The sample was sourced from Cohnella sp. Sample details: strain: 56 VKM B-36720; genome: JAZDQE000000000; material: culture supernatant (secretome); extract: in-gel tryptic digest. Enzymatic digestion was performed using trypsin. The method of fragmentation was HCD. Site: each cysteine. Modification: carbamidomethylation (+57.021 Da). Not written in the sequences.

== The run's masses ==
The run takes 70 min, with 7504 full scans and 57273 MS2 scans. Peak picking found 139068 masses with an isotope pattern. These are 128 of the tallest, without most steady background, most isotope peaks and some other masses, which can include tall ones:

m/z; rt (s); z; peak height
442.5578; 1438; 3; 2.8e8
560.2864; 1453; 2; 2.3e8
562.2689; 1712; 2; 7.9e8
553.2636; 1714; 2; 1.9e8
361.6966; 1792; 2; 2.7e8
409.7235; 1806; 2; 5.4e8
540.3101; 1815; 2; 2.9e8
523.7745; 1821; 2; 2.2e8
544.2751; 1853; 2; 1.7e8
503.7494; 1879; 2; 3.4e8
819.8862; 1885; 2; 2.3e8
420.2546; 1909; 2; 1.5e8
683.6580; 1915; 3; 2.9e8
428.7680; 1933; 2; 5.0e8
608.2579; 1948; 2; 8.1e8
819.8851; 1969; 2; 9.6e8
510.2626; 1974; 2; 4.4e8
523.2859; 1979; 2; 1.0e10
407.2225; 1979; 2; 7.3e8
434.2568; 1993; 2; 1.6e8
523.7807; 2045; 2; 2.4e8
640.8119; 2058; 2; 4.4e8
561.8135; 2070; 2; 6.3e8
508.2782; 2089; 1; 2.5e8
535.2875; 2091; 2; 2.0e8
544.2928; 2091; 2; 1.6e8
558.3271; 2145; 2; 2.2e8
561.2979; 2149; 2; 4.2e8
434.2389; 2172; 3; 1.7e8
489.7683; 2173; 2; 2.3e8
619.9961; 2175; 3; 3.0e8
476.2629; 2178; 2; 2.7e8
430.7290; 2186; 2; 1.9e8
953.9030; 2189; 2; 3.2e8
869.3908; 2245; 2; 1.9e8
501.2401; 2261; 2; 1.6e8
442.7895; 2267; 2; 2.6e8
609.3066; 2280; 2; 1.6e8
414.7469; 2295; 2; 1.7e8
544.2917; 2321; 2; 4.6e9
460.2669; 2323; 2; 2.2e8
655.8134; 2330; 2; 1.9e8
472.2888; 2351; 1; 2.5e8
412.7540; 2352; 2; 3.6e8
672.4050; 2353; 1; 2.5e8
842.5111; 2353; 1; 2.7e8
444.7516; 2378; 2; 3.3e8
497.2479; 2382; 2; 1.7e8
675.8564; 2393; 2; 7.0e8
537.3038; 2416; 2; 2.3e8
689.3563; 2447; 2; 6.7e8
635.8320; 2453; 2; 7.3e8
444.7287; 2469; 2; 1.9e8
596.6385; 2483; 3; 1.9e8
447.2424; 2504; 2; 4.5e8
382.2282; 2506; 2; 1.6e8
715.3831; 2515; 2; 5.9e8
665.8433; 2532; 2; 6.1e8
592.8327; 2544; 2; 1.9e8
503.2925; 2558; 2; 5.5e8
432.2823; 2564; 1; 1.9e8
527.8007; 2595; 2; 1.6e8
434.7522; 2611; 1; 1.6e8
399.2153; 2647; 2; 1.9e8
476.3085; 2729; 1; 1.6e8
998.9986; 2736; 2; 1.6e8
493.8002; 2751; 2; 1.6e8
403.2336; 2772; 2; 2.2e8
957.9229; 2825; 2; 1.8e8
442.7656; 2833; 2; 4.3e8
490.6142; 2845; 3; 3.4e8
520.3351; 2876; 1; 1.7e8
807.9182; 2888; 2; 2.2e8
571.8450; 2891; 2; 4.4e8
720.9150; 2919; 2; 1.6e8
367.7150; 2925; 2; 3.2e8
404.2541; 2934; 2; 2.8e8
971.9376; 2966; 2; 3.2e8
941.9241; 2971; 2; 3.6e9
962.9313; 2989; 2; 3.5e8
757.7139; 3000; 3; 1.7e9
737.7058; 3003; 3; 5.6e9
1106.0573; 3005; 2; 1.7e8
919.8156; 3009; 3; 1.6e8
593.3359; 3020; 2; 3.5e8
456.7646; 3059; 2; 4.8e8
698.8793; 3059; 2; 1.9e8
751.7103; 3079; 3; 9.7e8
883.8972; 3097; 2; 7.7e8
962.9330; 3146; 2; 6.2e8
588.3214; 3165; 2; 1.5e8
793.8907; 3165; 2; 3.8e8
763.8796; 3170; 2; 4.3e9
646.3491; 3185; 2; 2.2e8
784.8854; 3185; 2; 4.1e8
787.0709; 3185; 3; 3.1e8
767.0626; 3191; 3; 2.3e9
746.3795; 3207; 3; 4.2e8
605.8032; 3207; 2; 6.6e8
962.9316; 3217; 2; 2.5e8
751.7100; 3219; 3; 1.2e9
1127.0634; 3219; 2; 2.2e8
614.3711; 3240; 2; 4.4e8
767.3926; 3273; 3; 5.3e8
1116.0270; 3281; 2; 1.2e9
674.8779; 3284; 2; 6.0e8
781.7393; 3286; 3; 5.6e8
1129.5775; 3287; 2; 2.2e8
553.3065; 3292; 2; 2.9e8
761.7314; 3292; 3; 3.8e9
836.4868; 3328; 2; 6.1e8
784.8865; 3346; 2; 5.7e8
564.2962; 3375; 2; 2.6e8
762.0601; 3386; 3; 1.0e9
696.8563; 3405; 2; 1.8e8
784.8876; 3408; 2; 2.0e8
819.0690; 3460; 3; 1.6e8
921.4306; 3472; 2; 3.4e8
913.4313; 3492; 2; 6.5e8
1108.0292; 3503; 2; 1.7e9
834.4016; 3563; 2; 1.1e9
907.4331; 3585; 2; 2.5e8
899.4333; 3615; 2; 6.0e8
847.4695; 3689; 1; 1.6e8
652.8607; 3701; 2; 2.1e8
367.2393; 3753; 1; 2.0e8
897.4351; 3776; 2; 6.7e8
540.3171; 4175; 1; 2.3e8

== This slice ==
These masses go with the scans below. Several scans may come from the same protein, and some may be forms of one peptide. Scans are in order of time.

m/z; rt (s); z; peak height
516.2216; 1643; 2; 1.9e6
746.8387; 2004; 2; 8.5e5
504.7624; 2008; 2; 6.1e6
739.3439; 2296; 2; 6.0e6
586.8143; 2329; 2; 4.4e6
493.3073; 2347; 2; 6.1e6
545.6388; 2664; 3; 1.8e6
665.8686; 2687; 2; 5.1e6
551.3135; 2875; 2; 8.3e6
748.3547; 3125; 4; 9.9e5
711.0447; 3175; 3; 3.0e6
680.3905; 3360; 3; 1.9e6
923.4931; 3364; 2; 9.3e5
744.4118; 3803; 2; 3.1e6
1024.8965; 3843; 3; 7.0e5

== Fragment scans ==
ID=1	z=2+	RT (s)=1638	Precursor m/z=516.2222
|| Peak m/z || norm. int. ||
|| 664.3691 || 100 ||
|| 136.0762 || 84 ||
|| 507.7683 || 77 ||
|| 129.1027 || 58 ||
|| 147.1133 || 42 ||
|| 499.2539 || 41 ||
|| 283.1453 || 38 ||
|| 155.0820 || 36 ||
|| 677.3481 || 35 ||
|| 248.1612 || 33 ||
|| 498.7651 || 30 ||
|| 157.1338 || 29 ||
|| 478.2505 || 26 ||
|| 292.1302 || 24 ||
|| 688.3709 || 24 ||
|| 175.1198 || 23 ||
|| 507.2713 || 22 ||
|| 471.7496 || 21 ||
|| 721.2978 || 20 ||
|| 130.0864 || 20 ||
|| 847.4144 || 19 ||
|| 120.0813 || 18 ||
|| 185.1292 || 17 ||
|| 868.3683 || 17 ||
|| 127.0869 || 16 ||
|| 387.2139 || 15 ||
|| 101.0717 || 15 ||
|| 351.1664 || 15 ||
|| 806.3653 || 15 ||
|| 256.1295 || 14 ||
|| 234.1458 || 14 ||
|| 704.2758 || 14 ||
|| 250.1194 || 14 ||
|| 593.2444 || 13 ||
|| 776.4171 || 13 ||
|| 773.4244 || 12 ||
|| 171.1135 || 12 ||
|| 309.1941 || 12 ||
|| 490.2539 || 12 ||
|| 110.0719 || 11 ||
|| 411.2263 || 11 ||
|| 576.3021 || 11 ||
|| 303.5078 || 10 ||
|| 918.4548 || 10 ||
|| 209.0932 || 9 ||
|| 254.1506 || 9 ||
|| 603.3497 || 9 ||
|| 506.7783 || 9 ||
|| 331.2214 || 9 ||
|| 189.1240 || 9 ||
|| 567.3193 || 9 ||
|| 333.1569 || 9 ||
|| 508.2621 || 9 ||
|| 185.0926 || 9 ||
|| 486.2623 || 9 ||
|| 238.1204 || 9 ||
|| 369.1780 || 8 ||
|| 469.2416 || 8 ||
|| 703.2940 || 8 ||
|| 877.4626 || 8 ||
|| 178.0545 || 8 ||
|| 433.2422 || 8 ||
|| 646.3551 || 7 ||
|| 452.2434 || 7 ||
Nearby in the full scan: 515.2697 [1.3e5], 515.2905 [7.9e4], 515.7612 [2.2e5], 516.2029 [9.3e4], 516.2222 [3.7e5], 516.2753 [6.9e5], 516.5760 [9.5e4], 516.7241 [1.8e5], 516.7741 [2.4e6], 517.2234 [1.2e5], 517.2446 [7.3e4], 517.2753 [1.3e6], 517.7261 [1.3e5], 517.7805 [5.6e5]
Explained peaks:
| m/z | ion |
|---|---|
| 147.1133 | y1+ +K |
| 234.1458 | y2+ +S |
| 593.2444 | y5+ +EDD |
| 721.2978 | y6+ +Q |
| 868.3683 | y7+ +F |
| 129.1027 | y1-H2O+ |
| 130.0864 | y1-NH3+ |
| 703.2940 | y6-H2O+ |
| 704.2758 | y6-NH3+ |
| 283.1453 | a2+ |
| 101.0717 | Imm-Q |
| 120.0813 | Imm-F |
| 136.0762 | Imm-Y |
Assignment: YFQEDDSK (99%)

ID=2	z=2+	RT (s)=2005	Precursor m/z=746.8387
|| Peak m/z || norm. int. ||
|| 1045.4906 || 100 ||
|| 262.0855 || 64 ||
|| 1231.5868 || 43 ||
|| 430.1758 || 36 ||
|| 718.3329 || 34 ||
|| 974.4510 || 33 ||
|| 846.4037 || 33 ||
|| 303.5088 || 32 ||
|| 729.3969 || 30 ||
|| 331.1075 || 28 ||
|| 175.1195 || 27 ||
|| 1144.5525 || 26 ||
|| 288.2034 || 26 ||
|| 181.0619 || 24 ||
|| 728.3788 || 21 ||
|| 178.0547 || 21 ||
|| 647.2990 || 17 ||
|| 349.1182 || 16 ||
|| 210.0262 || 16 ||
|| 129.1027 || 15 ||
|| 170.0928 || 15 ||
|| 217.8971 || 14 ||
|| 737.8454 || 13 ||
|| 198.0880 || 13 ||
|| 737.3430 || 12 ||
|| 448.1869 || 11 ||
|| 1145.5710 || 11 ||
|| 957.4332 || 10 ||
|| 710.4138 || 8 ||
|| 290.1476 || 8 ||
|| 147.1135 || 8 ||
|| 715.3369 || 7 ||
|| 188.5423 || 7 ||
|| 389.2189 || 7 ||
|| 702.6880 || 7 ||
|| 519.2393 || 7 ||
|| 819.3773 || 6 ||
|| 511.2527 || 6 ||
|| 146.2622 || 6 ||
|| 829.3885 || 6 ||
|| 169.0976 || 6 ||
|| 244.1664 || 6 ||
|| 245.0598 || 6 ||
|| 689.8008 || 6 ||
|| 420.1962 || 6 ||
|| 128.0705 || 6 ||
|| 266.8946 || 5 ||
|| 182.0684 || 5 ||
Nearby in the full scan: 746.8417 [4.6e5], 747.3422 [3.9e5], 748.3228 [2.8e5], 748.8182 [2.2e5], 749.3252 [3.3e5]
Explained peaks:
| m/z | ion |
|---|---|
| 175.1195 | y1+ +R |
| 290.1476 | y2+ +D |
| 389.2189 | y3+ +V |
| 647.2990 | y5+ +EE |
| 718.3329 | y6+ +A |
| 846.4037 | y7+ +Q |
| 974.4510 | y8+ +Q |
| 1045.4906 | y9+ +A |
| 1144.5525 | y10+ +V |
| 1231.5868 | y11+ +S |
| 262.0855 | b2+ +NM(+15.99) |
| 349.1182 | b3+ +S |
| 448.1869 | b4+ +V |
| 957.4332 | y8-NH3+ |
| 198.0880 | b2-CH4SO+ |
| 245.0598 | b2-NH3+ |
| 331.1075 | b3-H2O+ |
| 430.1758 | b4-H2O+ |
| 737.8454 | parent-H2O++ |
Assignment: NM(+15.99)SVAQQAEEVDR (99%)

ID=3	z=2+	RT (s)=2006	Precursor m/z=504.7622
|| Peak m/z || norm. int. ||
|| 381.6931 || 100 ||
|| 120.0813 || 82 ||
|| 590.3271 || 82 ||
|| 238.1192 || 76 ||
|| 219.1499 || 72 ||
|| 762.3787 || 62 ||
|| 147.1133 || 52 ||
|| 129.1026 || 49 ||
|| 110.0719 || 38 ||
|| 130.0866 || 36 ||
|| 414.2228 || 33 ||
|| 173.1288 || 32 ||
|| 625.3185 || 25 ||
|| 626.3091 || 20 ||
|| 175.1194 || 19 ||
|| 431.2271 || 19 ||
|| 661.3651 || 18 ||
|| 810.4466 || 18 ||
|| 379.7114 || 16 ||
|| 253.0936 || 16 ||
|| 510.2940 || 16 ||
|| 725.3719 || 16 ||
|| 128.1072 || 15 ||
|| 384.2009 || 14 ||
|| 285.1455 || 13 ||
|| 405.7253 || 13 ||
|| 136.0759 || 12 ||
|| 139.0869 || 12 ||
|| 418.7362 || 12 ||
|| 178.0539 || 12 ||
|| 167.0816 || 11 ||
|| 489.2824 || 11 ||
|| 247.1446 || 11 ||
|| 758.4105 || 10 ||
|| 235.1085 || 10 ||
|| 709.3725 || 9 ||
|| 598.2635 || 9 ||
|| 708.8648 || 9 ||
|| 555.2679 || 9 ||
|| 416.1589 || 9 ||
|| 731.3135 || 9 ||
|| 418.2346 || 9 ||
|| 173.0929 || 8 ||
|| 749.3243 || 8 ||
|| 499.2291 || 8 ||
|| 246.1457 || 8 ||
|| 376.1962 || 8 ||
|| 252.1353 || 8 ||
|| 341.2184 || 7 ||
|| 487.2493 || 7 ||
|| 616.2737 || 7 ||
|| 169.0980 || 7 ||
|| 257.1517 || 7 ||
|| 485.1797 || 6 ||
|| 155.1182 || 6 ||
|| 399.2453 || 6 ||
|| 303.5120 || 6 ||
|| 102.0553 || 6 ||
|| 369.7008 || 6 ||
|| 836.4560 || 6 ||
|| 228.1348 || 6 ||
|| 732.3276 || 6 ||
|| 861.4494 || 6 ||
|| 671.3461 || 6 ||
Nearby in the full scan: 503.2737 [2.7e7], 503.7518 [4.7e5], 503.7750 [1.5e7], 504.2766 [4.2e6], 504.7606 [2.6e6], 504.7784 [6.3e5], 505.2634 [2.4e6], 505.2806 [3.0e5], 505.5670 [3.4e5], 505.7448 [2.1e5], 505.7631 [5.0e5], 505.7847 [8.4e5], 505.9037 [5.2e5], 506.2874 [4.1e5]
Explained peaks:
| m/z | ion |
|---|---|
| 147.1133 | y1+ +K |
| 510.2940 | y4+ +YSI |
| 625.3185 | y5+ +D |
| 762.3787 | y6+ +H |
| 381.6931 | y6++ |
| 861.4494 | y7+ +V |
| 431.2271 | y7++ |
| 247.1446 | b2+ +FV |
| 384.2009 | b3+ +H |
| 499.2291 | b4+ +D |
| 749.3243 | b6+ +YS |
| 129.1026 | y1-H2O+ |
| 130.0866 | y1-NH3+ |
| 731.3135 | b6-H2O+ |
| 219.1499 | a2+ |
| 253.0936 | int. HD |
| 416.1589 | int. HDY |
| 110.0719 | Imm-H |
| 120.0813 | Imm-F |
| 136.0759 | Imm-Y |
Assignment: FVHDYSIK (99%)

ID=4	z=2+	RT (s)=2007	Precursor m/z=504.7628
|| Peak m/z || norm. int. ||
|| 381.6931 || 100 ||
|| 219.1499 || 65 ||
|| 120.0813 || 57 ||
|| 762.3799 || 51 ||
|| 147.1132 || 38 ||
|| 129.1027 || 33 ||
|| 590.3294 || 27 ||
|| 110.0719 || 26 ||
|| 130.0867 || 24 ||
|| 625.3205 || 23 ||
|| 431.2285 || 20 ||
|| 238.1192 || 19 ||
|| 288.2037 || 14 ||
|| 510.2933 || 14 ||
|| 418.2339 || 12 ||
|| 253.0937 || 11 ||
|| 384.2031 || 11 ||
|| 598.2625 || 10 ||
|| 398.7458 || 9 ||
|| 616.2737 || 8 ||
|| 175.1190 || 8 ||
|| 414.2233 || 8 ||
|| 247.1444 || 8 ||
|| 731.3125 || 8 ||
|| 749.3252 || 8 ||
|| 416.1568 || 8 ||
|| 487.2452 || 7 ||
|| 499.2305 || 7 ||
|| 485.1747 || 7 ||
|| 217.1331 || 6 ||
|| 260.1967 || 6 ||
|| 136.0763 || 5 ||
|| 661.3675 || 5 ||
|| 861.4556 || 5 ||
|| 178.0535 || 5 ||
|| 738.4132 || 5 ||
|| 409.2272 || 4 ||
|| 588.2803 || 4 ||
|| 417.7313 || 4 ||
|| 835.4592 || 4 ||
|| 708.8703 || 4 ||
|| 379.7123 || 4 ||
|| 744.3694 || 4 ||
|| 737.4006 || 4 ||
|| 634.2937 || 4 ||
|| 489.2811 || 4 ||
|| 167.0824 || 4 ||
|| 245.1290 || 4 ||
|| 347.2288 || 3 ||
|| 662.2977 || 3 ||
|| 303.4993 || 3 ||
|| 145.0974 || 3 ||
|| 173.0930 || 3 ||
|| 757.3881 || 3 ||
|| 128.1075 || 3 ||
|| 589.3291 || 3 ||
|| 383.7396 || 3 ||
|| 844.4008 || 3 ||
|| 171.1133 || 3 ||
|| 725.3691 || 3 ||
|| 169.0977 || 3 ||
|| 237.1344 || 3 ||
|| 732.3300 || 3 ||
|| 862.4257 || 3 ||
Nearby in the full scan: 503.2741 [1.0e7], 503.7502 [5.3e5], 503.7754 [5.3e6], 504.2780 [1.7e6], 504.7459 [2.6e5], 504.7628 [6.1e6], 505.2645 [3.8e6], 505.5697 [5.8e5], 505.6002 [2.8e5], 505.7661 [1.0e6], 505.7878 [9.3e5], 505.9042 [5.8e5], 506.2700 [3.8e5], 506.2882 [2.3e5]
The same precursor as scan 3 and at about the same time. The peaks in common include that scan's b6+, y1+, y4+, y5+, y6+, y6++, y7+ and y7++.
Explained peaks:
| m/z | ion |
|---|---|
| 147.1132 | y1+ +K |
| 260.1967 | y2+ +I |
| 347.2288 | y3+ +S |
| 510.2933 | y4+ +Y |
| 625.3205 | y5+ +D |
| 762.3799 | y6+ +H |
| 381.6931 | y6++ |
| 861.4556 | y7+ +V |
| 431.2285 | y7++ |
| 247.1444 | b2+ +FV |
| 384.2031 | b3+ +H |
| 499.2305 | b4+ +D |
| 662.2977 | b5+ +Y |
| 749.3252 | b6+ +S |
| 129.1027 | y1-H2O+ |
| 130.0867 | y1-NH3+ |
| 744.3694 | y6-H2O+ |
| 731.3125 | b6-H2O+ |
| 844.4008 | b7-H2O+ |
| 219.1499 | a2+ |
| 237.1344 | int. VH |
| 253.0937 | int. HD |
| 416.1568 | int. HDY |
| 110.0719 | Imm-H |
| 120.0813 | Imm-F |
| 136.0763 | Imm-Y |
Assignment: FVHDYSIK (99%)

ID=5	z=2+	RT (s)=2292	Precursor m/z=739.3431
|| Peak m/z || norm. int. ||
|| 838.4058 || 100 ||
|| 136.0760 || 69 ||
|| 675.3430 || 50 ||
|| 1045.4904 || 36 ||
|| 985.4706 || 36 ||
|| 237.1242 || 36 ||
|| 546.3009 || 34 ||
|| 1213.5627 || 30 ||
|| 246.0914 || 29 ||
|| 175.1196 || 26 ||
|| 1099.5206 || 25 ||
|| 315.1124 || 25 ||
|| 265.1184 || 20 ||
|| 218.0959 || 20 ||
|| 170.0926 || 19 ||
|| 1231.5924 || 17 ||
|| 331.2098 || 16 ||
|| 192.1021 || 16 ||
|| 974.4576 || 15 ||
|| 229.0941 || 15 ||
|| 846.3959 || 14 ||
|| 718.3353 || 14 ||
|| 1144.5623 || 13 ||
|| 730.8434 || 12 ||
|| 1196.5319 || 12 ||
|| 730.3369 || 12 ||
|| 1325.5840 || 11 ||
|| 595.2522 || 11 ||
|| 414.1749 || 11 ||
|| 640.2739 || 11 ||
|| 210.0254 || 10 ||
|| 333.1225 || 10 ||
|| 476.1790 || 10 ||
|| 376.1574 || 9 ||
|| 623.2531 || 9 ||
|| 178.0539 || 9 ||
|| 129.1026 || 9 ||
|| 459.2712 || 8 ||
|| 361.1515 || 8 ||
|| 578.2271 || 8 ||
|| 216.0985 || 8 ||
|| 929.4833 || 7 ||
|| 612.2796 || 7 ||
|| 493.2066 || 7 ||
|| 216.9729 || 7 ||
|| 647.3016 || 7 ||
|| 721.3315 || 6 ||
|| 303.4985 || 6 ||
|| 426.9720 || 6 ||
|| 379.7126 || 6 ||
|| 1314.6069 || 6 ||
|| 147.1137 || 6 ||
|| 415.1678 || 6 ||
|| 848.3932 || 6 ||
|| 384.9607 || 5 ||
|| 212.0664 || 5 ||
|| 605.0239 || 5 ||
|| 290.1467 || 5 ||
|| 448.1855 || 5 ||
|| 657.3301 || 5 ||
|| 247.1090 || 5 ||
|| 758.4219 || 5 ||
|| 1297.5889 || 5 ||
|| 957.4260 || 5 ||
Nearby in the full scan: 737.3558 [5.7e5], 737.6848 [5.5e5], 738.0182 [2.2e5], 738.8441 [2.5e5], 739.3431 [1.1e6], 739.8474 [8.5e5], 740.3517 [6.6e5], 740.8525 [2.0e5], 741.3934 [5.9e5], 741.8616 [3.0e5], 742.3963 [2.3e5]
Explained peaks:
| m/z | ion |
|---|---|
| 175.1196 | y1+ +R |
| 290.1467 | y2+ +D |
| 647.3016 | y5+ +EEV |
| 718.3353 | y6+ +A |
| 846.3959 | y7+ +Q |
| 974.4576 | y8+ +Q |
| 1045.4904 | y9+ +A |
| 1144.5623 | y10+ +V |
| 1231.5924 | y11+ +S |
| 246.0914 | b2+ +NM |
| 333.1225 | b3+ +S |
| 957.4260 | y8-NH3+ |
| 315.1124 | b3-H2O+ |
| 415.1678 | b4-NH3+ |
| 218.0959 | a2+ |
| 730.3369 | parent-NH3++ |
| 730.8434 | parent-NH3++ 13C |
Assignment: NMSVAQQAEEVDR with an M+1 precursor (99%)

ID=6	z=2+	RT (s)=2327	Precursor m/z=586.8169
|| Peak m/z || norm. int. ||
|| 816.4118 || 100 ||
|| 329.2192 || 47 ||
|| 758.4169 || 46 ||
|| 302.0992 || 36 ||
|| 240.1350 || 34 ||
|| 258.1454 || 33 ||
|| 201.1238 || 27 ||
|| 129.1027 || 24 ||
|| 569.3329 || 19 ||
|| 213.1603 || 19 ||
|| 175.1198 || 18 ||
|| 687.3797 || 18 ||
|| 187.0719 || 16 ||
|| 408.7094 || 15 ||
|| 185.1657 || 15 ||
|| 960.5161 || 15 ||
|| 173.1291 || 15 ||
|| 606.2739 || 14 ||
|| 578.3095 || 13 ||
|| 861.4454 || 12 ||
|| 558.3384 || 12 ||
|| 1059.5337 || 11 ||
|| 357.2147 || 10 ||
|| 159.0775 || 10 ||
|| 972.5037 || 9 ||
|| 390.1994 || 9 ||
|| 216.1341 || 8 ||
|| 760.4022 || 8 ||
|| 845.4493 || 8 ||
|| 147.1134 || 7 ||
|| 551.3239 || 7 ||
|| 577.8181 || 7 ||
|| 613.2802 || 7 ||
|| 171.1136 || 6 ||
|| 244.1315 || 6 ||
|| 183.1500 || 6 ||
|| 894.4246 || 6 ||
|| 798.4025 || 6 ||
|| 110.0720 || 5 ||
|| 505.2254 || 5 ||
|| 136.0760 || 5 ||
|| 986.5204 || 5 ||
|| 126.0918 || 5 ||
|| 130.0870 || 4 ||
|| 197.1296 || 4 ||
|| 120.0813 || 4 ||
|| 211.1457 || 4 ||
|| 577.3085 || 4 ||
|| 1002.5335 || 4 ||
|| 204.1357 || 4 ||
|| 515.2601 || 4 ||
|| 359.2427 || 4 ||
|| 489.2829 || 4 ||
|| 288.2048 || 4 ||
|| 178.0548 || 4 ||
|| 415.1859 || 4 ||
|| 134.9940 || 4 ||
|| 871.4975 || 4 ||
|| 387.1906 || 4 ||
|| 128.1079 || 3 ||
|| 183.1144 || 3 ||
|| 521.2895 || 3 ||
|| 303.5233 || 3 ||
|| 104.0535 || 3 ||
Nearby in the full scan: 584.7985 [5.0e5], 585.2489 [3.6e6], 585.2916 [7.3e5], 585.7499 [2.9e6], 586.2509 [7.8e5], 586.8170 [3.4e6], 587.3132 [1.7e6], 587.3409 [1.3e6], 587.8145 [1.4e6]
Explained peaks:
| m/z | ion |
|---|---|
| 147.1134 | y1+ +K |
| 204.1357 | y2+ +G |
| 390.1994 | y4+ +EG |
| 505.2254 | y5+ +N(+0.98) |
| 606.2739 | y6+ +T |
| 816.4118 | y8+ +PI |
| 408.7094 | y8++ |
| 972.5037 | y10+ +GV |
| 1059.5337 | y11+ +S |
| 201.1238 | b2+ +IS |
| 258.1454 | b3+ +G |
| 357.2147 | b4+ +V |
| 129.1027 | y1-H2O+ |
| 130.0870 | y1-NH3+ |
| 244.1315 | y3-NH3+ |
| 798.4025 | y8-H2O+ |
| 183.1144 | b2-H2O+ |
| 240.1350 | b3-H2O+ |
| 173.1291 | a2+ |
| 329.2192 | a4+ |
| 159.0775 | int. EG-CO |
| 183.1500 | int. PI-CO |
| 187.0719 | int. EG |
| 197.1296 | int. VP |
| 211.1457 | int. PI |
| 302.0992 | int. N(+0.98)EG |
| 613.2802 | int. PITN(+0.98)EG |
Assignment: ISGVPITN(+0.98)EGGK (99%)

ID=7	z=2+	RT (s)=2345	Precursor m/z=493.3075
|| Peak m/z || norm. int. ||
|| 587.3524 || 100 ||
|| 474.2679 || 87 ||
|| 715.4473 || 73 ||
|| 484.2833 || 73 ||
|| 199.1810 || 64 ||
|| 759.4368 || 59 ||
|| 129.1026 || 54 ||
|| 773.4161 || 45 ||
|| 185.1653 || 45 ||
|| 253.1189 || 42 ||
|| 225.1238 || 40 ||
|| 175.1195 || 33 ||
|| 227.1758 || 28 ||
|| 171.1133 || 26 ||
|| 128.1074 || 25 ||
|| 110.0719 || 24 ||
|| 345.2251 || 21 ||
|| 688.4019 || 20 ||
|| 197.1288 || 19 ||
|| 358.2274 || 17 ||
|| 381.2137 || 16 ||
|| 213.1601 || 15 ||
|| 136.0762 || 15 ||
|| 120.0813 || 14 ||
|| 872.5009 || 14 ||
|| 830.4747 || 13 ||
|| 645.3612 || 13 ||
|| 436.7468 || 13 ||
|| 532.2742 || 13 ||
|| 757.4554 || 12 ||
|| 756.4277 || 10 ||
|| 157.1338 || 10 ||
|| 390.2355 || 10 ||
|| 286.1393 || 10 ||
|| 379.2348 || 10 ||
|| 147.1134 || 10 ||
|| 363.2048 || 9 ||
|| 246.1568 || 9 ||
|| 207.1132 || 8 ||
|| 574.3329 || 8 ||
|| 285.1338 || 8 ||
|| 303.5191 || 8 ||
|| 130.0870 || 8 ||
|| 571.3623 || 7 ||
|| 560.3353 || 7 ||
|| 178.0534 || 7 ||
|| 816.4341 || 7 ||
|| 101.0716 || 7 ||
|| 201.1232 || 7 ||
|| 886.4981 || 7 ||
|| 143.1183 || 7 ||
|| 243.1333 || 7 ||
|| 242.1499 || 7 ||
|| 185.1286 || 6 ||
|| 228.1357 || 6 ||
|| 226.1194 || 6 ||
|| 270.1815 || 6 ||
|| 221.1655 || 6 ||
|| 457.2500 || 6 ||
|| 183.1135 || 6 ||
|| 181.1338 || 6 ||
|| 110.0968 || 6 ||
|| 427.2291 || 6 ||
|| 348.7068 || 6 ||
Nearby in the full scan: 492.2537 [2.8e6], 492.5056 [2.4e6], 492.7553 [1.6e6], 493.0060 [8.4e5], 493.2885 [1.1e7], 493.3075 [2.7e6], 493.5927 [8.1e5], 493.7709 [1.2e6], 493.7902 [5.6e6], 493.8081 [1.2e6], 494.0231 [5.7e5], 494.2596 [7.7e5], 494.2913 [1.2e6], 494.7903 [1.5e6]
Explained peaks:
| m/z | ion |
|---|---|
| 147.1134 | y1+ +K |
| 390.2355 | y4+ +GVS |
| 560.3353 | y6+ +AV |
| 688.4019 | y8+ +GA |
| 759.4368 | y9+ +A |
| 227.1758 | b2+ +LL |
| 129.1026 | y1-H2O+ |
| 130.0870 | y1-NH3+ |
| 199.1810 | a2+ |
Assignment: LLAGAAVGVSK (98%)

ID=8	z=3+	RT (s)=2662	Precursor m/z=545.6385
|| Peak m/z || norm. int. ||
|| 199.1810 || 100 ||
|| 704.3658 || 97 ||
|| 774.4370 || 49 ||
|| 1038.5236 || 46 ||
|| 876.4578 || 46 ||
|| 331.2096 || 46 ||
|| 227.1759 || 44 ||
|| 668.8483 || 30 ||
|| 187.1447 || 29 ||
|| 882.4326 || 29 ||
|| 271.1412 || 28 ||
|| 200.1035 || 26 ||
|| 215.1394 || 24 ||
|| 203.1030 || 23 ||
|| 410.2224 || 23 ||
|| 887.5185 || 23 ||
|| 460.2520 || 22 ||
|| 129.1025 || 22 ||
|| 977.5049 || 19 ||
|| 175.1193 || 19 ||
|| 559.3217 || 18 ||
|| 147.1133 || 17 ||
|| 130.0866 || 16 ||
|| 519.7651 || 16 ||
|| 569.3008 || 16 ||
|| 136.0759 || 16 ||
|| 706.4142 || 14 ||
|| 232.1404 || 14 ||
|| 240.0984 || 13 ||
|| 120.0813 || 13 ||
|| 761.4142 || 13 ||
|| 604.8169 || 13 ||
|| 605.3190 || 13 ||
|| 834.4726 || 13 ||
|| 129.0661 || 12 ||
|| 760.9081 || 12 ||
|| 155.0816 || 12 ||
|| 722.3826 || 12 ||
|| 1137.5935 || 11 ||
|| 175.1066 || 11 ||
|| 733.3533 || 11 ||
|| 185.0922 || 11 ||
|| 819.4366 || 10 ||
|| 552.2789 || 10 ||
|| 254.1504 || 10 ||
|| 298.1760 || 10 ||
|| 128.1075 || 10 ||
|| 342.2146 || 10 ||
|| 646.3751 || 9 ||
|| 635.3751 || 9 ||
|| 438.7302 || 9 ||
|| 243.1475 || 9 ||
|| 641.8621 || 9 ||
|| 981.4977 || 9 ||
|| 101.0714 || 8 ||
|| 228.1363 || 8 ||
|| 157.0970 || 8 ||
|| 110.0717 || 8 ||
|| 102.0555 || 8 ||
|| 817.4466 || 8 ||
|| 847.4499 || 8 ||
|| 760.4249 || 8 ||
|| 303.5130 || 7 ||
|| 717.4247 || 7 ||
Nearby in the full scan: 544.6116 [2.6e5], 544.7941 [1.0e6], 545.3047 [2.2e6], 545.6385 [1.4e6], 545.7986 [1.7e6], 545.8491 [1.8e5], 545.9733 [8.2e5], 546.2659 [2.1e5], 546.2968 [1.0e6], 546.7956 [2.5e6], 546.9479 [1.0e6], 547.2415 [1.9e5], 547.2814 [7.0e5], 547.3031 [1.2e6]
Explained peaks:
| m/z | ion |
|---|---|
| 175.1193 | y1+ +R |
| 552.2789 | y4+ +TFE |
| 882.4326 | y7+ +SKD |
| 981.4977 | y8+ +V |
| 1038.5236 | y9+ +G |
| 519.7651 | y9++ |
| 1137.5935 | y10+ +V |
| 569.3008 | y10++ |
| 604.8169 | y11++ +A |
| 668.8483 | y13++ +GA |
| 704.3658 | y14++ +A |
| 760.9081 | y15++ +L |
| 227.1759 | b2+ +LL |
| 199.1810 | a2+ |
| 817.4466 | parent++ |
| 200.1035 | int. AGA |
| 228.1363 | int. AVG |
| 271.1412 | int. AGAA |
| 102.0555 | Imm-E |
| 120.0813 | Imm-F |
| 605.3190 | y11++ 13C |
| 761.4142 | y15++ 13C |
Assignment: LLAGAAVGVSKDTFER with an M+1 precursor (99%)

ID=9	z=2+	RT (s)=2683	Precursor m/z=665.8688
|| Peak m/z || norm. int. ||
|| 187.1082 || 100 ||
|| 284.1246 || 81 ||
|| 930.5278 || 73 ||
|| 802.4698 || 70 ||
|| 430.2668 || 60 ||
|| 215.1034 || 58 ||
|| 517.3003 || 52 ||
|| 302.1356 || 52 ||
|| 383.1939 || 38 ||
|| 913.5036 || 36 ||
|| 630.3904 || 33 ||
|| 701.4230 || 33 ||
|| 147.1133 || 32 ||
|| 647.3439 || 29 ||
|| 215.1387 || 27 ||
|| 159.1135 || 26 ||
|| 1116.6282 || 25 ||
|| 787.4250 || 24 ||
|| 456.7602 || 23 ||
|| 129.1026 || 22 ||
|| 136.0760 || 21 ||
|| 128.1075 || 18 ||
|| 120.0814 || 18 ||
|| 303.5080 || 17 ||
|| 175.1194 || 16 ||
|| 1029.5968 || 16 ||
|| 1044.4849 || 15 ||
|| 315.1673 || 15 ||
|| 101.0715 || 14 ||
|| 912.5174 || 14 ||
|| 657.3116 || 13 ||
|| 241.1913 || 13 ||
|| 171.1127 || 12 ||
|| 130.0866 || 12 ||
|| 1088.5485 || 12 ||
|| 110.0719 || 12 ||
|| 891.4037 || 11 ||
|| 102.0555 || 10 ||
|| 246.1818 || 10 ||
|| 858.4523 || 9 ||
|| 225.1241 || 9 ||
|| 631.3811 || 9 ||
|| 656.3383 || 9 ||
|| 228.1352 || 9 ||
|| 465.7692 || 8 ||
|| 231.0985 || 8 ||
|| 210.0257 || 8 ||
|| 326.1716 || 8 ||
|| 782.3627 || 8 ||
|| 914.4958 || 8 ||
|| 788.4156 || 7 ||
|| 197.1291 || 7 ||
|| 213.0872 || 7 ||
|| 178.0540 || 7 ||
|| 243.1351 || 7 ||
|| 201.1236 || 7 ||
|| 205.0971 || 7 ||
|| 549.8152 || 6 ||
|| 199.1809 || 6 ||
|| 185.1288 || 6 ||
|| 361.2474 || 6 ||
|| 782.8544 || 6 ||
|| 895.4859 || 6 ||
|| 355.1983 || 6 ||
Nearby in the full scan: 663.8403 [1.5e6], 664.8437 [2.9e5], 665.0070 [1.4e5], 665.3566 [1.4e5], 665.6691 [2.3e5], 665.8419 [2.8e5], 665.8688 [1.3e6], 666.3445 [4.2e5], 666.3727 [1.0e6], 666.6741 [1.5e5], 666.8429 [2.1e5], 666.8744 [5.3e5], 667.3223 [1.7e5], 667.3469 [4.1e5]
Explained peaks:
| m/z | ion |
|---|---|
| 147.1133 | y1+ +K |
| 246.1818 | y2+ +V |
| 430.2668 | y4+ +PS |
| 517.3003 | y5+ +S |
| 630.3904 | y6+ +L |
| 701.4230 | y7+ +A |
| 802.4698 | y8+ +T |
| 930.5278 | y9+ +Q |
| 465.7692 | y9++ |
| 1029.5968 | y10+ +V |
| 1116.6282 | y11+ +S |
| 215.1034 | b2+ +DV |
| 302.1356 | b3+ +S |
| 129.1026 | y1-H2O+ |
| 130.0866 | y1-NH3+ |
| 912.5174 | y9-H2O+ |
| 913.5036 | y9-NH3+ |
| 456.7602 | y9-H2O++ |
| 549.8152 | y11-H2O++ |
| 284.1246 | b3-H2O+ |
| 383.1939 | b4-H2O+ |
| 187.1082 | a2+ |
| 185.1288 | int. AL |
| 201.1236 | int. LS |
| 228.1352 | int. VQ |
| 315.1673 | int. SVQ |
| 101.0715 | Imm-Q |
Assignment: DVSVQTALSPSVK (99%)

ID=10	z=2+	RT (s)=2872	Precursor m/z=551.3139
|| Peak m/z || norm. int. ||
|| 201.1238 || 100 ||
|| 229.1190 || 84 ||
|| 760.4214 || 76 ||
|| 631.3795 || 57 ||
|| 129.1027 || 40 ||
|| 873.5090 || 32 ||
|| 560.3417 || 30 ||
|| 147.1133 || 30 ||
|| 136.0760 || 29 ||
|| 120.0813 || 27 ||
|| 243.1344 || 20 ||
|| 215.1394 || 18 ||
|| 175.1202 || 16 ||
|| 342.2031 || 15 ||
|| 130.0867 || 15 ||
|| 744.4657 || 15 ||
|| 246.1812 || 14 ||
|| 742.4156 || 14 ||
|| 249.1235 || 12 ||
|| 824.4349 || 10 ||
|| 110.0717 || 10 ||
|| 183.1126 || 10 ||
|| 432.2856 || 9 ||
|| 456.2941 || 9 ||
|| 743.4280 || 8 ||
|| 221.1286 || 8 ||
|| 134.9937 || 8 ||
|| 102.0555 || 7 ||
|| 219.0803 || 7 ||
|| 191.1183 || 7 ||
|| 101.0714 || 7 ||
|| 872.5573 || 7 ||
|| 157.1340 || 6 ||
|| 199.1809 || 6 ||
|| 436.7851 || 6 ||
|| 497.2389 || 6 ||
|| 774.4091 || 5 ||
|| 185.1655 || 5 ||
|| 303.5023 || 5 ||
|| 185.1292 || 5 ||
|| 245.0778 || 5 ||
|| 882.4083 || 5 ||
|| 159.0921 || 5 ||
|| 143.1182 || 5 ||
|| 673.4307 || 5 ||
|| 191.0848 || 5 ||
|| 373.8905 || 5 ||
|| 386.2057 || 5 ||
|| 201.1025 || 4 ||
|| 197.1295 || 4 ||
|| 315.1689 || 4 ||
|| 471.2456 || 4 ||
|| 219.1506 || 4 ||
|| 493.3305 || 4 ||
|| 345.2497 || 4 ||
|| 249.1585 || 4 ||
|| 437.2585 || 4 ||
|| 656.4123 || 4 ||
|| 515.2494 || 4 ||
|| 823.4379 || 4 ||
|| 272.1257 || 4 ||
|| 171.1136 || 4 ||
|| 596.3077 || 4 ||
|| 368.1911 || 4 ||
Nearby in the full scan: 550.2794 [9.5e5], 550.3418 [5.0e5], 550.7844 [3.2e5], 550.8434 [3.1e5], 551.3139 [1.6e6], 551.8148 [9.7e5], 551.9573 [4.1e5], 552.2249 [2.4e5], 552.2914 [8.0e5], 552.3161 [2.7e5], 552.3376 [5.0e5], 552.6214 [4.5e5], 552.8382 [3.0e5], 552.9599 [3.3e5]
Explained peaks:
| m/z | ion |
|---|---|
| 147.1133 | y1+ +K |
| 246.1812 | y2+ +V |
| 345.2497 | y3+ +V |
| 432.2856 | y4+ +S |
| 560.3417 | y6+ +GA |
| 631.3795 | y7+ +A |
| 760.4214 | y8+ +E |
| 873.5090 | y9+ +I |
| 437.2585 | y9++ |
| 229.1190 | b2+ +DL |
| 342.2031 | b3+ +I |
| 471.2456 | b4+ +E |
| 129.1027 | y1-H2O+ |
| 130.0867 | y1-NH3+ |
| 742.4156 | y8-H2O+ |
| 201.1238 | a2+ |
| 215.1394 | int. IE-CO |
| 243.1344 | int. IE |
| 315.1689 | int. GASV |
| 102.0555 | Imm-E |
Assignment: DLIEAGASVVK (99%)

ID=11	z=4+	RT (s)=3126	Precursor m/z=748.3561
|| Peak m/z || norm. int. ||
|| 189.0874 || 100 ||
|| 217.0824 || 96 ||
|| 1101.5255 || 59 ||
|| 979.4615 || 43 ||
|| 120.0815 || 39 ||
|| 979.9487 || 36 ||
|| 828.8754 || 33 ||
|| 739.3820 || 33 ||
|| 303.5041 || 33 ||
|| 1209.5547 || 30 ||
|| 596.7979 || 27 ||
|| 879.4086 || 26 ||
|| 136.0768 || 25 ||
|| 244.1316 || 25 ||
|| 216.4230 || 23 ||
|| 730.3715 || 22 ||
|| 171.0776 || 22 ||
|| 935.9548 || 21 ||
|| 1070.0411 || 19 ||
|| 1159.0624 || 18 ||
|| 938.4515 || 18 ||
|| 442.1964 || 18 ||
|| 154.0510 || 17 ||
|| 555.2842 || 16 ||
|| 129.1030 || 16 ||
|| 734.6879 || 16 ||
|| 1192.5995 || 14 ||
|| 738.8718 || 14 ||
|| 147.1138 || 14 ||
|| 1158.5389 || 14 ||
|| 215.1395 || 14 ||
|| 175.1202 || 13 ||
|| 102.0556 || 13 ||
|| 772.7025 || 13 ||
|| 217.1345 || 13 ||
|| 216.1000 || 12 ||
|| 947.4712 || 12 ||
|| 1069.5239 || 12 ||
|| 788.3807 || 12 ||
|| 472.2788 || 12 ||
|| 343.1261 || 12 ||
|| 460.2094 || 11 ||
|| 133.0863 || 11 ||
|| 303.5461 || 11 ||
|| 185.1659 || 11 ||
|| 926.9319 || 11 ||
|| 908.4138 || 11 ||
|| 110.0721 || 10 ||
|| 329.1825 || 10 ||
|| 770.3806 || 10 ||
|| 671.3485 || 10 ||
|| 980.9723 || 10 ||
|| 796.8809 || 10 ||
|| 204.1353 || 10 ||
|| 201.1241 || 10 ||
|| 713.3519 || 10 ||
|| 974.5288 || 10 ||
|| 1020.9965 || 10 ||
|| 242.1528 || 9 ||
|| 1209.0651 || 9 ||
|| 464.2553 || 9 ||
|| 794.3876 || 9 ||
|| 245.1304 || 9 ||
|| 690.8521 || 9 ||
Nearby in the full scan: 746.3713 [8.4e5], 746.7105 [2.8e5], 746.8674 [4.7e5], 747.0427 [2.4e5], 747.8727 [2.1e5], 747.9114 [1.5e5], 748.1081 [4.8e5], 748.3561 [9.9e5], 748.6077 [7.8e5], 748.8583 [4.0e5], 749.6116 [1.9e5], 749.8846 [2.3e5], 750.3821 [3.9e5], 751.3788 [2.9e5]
Explained peaks:
| m/z | ion |
|---|---|
| 147.1138 | y1+ +K |
| 204.1353 | y2+ +G |
| 464.2553 | y4+ +LM(+15.99) |
| 908.4138 | y8+ |
| 828.8754 | y14++ |
| 879.4086 | y15++ +T |
| 935.9548 | y16++ +L |
| 979.4615 | y17++ +S |
| 1101.5255 | y19++ +PF |
| 734.6879 | y19+++ |
| 1158.5389 | y20++ +N |
| 772.7025 | y20+++ |
| 1209.0651 | y21++ +T |
| 217.0824 | b2+ +SE |
| 460.2094 | b5+ +SGV |
| 788.3807 | b8+ +ITN |
| 129.1030 | y1-H2O+ |
| 796.8809 | y14-CH4SO++ |
| 926.9319 | y16-H2O++ |
| 1069.5239 | y19-CH4SO++ |
| 343.1261 | b4-H2O+ |
| 442.1964 | b5-H2O+ |
| 555.2842 | b6-H2O+ |
| 770.3806 | b8-H2O+ |
| 189.0874 | a2+ |
| 201.1241 | int. SL |
| 215.1395 | int. IT |
| 216.1000 | int. TN |
| 217.1345 | int. PF-CO |
| 244.1316 | int. SGV |
| 245.1304 | int. PF |
| 329.1825 | int. ITN |
| 102.0556 | Imm-E |
| 110.0721 | Imm-H |
| 120.0815 | Imm-F |
| 136.0768 | Imm-Y |
Assignment: SESGVITNPFSLTPDHHVYDAEELM(+15.99)GK with an M+1 precursor (90%)

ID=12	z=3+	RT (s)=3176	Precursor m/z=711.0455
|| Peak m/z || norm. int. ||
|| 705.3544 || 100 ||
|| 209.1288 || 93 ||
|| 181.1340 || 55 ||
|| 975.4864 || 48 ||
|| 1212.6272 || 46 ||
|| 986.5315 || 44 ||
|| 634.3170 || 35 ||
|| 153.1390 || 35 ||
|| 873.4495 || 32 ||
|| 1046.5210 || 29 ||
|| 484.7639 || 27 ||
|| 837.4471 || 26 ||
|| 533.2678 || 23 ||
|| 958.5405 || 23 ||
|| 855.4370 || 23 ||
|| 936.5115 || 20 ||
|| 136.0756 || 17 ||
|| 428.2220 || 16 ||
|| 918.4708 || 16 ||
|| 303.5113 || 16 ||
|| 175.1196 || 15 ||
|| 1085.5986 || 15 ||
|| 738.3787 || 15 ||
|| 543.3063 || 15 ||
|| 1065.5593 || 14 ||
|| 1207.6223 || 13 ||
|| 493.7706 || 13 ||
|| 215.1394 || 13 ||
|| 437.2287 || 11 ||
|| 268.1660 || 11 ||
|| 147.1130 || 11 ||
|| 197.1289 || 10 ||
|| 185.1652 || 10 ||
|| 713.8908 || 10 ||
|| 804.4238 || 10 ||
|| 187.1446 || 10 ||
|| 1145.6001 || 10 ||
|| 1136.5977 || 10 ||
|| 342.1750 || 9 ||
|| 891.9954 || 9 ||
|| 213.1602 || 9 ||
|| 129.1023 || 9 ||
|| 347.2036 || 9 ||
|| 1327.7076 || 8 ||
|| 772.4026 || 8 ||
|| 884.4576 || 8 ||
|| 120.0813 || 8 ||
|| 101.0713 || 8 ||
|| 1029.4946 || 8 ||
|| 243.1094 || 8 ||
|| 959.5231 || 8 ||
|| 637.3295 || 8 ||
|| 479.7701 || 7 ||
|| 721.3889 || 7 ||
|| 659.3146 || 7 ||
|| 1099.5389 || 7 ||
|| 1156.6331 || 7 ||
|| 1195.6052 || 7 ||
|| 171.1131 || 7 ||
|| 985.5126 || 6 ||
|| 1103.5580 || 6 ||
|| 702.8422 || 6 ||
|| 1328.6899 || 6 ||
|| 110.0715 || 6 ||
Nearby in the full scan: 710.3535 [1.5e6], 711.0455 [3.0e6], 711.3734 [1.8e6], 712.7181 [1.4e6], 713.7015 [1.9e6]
Explained peaks:
| m/z | ion |
|---|---|
| 175.1196 | y1+ +R |
| 347.2036 | y3+ +AT |
| 533.2678 | y5+ +GE |
| 634.3170 | y6+ +T |
| 705.3544 | y7+ +A |
| 804.4238 | y8+ +V |
| 918.4708 | y9+ +N |
| 975.4864 | y10+ +G |
| 1046.5210 | y11+ +A |
| 1145.6001 | y12+ +V |
| 659.3146 | b5+ |
| 772.4026 | b6+ +L |
| 873.4495 | b7+ +T |
| 437.2287 | b7++ |
| 986.5315 | b8+ +I |
| 493.7706 | b8++ |
| 1085.5986 | b9+ +V |
| 543.3063 | b9++ |
| 1156.6331 | b10+ +A |
| 1327.7076 | b12+ +GN |
| 713.8908 | b13++ +V |
| 1029.4946 | y11-NH3+ |
| 855.4370 | b7-H2O+ |
| 428.2220 | b7-H2O++ |
| 484.7639 | b8-H2O++ |
| 884.4576 | b17-NH3++ |
| 958.5405 | a8+ |
| 171.1131 | int. VA |
| 185.1652 | int. IV-CO |
| 187.1446 | int. LT-CO |
| 197.1289 | int. LT-H2O |
| 213.1602 | int. IV |
| 215.1394 | int. LT |
| 243.1094 | int. AGN |
| 120.0813 | Imm-F |
Assignment: ERFPELTIVAGNVATGEATR (99%)

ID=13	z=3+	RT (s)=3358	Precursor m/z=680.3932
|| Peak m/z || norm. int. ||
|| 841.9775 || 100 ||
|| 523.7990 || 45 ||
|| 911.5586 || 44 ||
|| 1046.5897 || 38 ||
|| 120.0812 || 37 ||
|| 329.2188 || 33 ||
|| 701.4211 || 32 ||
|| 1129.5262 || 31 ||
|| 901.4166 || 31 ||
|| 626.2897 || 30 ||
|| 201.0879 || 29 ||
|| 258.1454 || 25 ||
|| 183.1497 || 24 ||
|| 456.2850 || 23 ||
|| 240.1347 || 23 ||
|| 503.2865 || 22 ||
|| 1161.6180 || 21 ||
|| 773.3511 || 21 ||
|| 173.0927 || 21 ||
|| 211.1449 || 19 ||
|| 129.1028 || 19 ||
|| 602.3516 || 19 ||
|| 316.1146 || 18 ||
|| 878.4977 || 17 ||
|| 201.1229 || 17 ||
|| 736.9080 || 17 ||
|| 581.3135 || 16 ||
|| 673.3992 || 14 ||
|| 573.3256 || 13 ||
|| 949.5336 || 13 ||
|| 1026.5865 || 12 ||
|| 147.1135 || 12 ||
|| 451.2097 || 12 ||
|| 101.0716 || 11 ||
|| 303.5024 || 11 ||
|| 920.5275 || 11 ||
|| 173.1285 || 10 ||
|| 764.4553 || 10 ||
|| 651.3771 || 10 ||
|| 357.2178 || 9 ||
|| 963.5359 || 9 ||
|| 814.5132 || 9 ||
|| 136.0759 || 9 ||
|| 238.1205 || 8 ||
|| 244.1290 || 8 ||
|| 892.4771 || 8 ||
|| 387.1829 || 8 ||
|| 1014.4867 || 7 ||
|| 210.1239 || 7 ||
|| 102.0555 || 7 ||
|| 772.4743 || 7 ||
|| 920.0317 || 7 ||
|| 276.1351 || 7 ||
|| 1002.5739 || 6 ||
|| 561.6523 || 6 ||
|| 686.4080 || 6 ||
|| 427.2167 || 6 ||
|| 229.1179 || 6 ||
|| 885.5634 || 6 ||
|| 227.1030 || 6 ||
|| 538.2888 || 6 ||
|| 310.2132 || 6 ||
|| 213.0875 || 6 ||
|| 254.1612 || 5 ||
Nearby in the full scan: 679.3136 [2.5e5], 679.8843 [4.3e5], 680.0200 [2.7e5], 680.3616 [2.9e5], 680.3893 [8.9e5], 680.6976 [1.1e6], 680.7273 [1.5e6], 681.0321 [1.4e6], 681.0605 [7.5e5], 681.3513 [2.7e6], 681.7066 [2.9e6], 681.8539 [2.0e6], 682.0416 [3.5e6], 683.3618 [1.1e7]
Against scan 6, the neutral mass is about 866.54 Da heavier. Recurring here: that scan's b2+, b3+ and b4+. Moved by the same mass, divided by the ion's charge: that scan's y8++ to 841.9775 (y16++ here).
Explained peaks:
| m/z | ion |
|---|---|
| 503.2865 | y4+ |
| 673.3992 | y6+ +GI |
| 772.4743 | y7+ +V |
| 885.5634 | y8+ +L |
| 736.9080 | y14++ |
| 841.9775 | y16++ +PI |
| 920.0317 | y18++ +GV |
| 963.5359 | y19++ +S |
| 201.1229 | b2+ +IS |
| 258.1454 | b3+ +G |
| 357.2178 | b4+ +V |
| 240.1347 | b3-H2O+ |
| 173.1285 | a2+ |
| 329.2188 | a4+ |
| 244.1290 | int. SGV |
| 310.2132 | int. VPI |
| 427.2167 | int. PITN(+0.98) |
| 102.0555 | Imm-E |
| 920.5275 | y18++ 13C |
Assignment: ISGVPITN(+0.98)EGGKLVGILTNR (80%)

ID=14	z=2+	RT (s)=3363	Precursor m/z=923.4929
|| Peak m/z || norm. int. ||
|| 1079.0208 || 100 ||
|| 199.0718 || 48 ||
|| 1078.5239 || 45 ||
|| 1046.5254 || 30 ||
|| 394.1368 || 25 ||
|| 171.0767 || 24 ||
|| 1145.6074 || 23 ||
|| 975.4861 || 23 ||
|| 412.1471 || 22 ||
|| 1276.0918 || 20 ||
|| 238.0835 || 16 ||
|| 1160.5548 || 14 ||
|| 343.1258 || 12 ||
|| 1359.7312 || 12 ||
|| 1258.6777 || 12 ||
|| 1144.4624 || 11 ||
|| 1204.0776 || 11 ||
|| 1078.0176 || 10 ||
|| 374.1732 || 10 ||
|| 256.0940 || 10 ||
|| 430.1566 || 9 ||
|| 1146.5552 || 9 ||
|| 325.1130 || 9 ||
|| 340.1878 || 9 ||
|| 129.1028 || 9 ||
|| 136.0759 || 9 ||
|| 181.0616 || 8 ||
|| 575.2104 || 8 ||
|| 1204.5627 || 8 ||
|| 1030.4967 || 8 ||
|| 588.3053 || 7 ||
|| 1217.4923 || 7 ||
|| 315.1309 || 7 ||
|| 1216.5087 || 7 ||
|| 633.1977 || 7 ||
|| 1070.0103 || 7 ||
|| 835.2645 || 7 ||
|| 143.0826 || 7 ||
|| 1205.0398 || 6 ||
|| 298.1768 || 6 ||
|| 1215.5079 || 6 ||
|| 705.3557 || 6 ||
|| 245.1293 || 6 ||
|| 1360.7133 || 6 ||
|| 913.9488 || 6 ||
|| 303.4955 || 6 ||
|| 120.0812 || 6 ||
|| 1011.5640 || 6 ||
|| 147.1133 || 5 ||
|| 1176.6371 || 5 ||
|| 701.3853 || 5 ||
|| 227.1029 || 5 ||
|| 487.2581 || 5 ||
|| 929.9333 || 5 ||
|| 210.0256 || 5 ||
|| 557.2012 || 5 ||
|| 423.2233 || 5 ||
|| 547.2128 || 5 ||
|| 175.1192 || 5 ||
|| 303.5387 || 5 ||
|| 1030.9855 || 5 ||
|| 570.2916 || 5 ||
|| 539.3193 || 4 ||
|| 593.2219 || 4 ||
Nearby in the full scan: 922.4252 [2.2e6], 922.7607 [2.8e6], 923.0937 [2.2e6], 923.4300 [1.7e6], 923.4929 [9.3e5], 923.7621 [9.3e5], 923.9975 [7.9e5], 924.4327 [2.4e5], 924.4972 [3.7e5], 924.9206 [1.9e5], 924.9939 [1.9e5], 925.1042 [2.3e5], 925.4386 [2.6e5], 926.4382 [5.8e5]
Relative to scan 12, this peptide measures about 285.14 Da lighter. Recurring here: scan 12's y1+, y7+, y10+, y11+ and y12+. Shifted by that mass: scan 12's b5+ to 374.1732 (b3+ here), b6+ to 487.2581 (b4+ here), b7+ to 588.3053 (b5+ here), b8+ to 701.3853 (b6+ here).
Explained peaks:
| m/z | ion |
|---|---|
| 175.1192 | y1+ +R |
| 705.3557 | y7+ |
| 975.4861 | y10+ +GNV |
| 1046.5254 | y11+ +A |
| 1145.6074 | y12+ +V |
| 1258.6777 | y13+ +I |
| 1359.7312 | y14+ +T |
| 245.1293 | b2+ +FP |
| 374.1732 | b3+ +E |
| 487.2581 | b4+ +L |
| 588.3053 | b5+ +T |
| 701.3853 | b6+ +I |
| 570.2916 | b5-H2O+ |
| 340.1878 | int. PEL |
| 120.0812 | Imm-F |
Assignment: FPELTIVAGNVATGEATR (99%)

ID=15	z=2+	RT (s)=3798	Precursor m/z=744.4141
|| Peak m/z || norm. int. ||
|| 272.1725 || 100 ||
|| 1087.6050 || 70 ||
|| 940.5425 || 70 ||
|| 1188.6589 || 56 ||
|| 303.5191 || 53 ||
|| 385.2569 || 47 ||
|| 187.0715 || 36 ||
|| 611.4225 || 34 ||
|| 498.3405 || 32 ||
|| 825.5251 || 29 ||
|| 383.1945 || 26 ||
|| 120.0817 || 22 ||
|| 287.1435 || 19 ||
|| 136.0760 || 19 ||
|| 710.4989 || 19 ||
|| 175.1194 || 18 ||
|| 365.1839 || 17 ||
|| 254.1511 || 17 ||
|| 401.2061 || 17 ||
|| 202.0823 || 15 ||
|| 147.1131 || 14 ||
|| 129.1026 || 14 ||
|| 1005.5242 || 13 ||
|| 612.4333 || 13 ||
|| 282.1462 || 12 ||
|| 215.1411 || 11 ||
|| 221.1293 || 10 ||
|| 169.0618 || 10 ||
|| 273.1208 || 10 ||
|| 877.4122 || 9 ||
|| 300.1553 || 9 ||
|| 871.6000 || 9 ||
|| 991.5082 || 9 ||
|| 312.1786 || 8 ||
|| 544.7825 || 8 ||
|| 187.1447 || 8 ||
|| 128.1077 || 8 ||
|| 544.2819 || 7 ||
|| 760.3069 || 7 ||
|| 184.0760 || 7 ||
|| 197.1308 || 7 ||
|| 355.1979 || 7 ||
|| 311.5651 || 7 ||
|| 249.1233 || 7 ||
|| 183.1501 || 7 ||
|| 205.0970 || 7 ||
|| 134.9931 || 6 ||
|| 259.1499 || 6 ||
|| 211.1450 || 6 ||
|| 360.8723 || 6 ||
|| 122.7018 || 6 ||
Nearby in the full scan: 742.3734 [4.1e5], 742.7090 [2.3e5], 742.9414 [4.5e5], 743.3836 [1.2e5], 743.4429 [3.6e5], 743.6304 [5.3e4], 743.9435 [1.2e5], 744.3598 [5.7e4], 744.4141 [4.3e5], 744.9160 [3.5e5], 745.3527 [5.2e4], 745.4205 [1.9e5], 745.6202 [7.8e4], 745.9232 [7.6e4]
Explained peaks:
| m/z | ion |
|---|---|
| 175.1194 | y1+ +R |
| 272.1725 | y2+ +P |
| 385.2569 | y3+ +I |
| 498.3405 | y4+ +L |
| 611.4225 | y5+ +L |
| 710.4989 | y6+ +V |
| 825.5251 | y7+ +D |
| 940.5425 | y8+ +D |
| 1087.6050 | y9+ +F |
| 1188.6589 | y10+ +T |
| 187.0715 | b2+ +EG |
| 300.1553 | b3+ +L |
| 401.2061 | b4+ +T |
| 169.0618 | b2-H2O+ |
| 282.1462 | b3-H2O+ |
| 383.1945 | b4-H2O+ |
| 760.3069 | b7-H2O+ |
| 183.1501 | int. IP-CO |
| 187.1447 | int. LT-CO |
| 197.1308 | int. LT-H2O |
| 211.1450 | int. IP |
| 215.1411 | int. LT |
| 221.1293 | int. TF-CO |
| 249.1233 | int. TF |
| 120.0817 | Imm-F |
Assignment: EGLTFDDVLLIPR (99%)

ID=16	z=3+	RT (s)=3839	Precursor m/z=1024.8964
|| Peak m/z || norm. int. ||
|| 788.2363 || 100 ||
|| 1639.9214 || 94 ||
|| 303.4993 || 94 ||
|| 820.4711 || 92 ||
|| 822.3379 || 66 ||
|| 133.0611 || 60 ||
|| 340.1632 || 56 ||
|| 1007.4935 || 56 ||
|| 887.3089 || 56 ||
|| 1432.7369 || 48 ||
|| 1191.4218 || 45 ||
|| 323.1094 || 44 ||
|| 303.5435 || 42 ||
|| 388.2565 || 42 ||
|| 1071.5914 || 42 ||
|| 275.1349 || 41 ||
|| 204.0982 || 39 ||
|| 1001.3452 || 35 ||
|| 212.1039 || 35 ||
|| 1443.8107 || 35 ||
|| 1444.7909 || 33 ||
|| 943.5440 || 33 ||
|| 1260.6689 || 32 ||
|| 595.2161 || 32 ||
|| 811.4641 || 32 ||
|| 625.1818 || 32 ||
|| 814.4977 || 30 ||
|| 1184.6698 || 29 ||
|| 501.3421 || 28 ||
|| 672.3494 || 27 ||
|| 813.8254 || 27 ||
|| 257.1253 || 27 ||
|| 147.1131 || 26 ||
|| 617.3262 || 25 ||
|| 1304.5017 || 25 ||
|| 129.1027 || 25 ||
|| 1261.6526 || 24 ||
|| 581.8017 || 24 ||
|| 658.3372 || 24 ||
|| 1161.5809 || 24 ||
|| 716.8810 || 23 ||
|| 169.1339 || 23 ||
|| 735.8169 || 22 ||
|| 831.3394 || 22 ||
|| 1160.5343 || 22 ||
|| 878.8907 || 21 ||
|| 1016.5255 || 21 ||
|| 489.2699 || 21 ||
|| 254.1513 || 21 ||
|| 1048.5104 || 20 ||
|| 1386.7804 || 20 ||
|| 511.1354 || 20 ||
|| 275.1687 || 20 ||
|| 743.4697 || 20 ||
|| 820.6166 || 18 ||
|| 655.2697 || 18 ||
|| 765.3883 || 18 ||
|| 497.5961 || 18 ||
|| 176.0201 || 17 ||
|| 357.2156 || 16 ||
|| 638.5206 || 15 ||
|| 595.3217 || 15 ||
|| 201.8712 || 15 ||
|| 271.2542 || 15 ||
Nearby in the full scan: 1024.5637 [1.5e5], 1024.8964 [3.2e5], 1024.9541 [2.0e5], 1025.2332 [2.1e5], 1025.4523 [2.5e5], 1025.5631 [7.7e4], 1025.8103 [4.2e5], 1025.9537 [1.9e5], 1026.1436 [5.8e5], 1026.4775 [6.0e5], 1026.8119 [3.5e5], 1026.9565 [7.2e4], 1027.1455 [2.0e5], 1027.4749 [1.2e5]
Explained peaks:
| m/z | ion |
|---|---|
| 147.1131 | y1+ +K |
| 275.1687 | y2+ +Q |
| 388.2565 | y3+ +L |
| 501.3421 | y4+ +L |
| 743.4697 | y6+ +EL |
| 814.4977 | y7+ +A |
| 943.5440 | y8+ +E |
| 1071.5914 | y9+ +Q |
| 1184.6698 | y10+ +L |
| 1386.7804 | y12+ +TT |
| 1443.8107 | y13+ +G |
| 1639.9214 | y15+ +PV |
| 820.4711 | y15++ |
| 617.3262 | b5+ |
| 1048.5104 | b9+ |
| 1161.5809 | b10+ +L |
| 1260.6689 | b11+ +V |
| 1432.7369 | b13+ +TA |
| 716.8810 | b13++ |
| 765.3883 | b14++ +P |
| 129.1027 | y1-H2O+ |
| 811.4641 | y15-H2O++ |
| 672.3494 | b12-H2O++ |
| 254.1513 | int. PVG |
| 357.2156 | int. KEV |
Assignment: IKEVM(+15.99)TSENLVTAPVGTTLQEAELLLQK with an M+1 precursor (99%)

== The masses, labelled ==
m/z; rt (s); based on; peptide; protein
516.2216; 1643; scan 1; YFQEDDSK; guaB
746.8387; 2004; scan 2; NM(+15.99)SVAQQAEEVDR; guaB
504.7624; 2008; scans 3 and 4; FVHDYSIK; guaB
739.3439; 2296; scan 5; NMSVAQQAEEVDR with an M+1 precursor; guaB
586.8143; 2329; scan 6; ISGVPITN(+0.98)EGGK; guaB
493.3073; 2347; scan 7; LLAGAAVGVSK; guaB
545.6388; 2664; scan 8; LLAGAAVGVSKDTFER with an M+1 precursor; guaB
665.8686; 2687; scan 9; DVSVQTALSPSVK; guaB
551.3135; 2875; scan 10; DLIEAGASVVK; guaB
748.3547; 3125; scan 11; SESGVITNPFSLTPDHHVYDAEELM(+15.99)GK with an M+1 precursor; a variant or close relative of guaB
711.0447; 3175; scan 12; ERFPELTIVAGNVATGEATR; guaB
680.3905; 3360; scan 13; ISGVPITN(+0.98)EGGKLVGILTNR (uncertain); guaB, if the peptide is right
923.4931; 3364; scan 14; FPELTIVAGNVATGEATR; guaB
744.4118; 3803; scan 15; EGLTFDDVLLIPR; guaB
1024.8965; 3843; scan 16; IKEVM(+15.99)TSENLVTAPVGTTLQEAELLLQK with an M+1 precursor; guaB

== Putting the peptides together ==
- Scans 1, 2, 3, 4, 5, 6, 7, 8, 9, 10, 11, 12, 14, 15 and 16: 13 peptides of Inosine-5'-monophosphate dehydrogenase (guaB, A0ABT6TR57, Cohnella hashimotonis) or of its close relatives. Scan 13 may belong here too.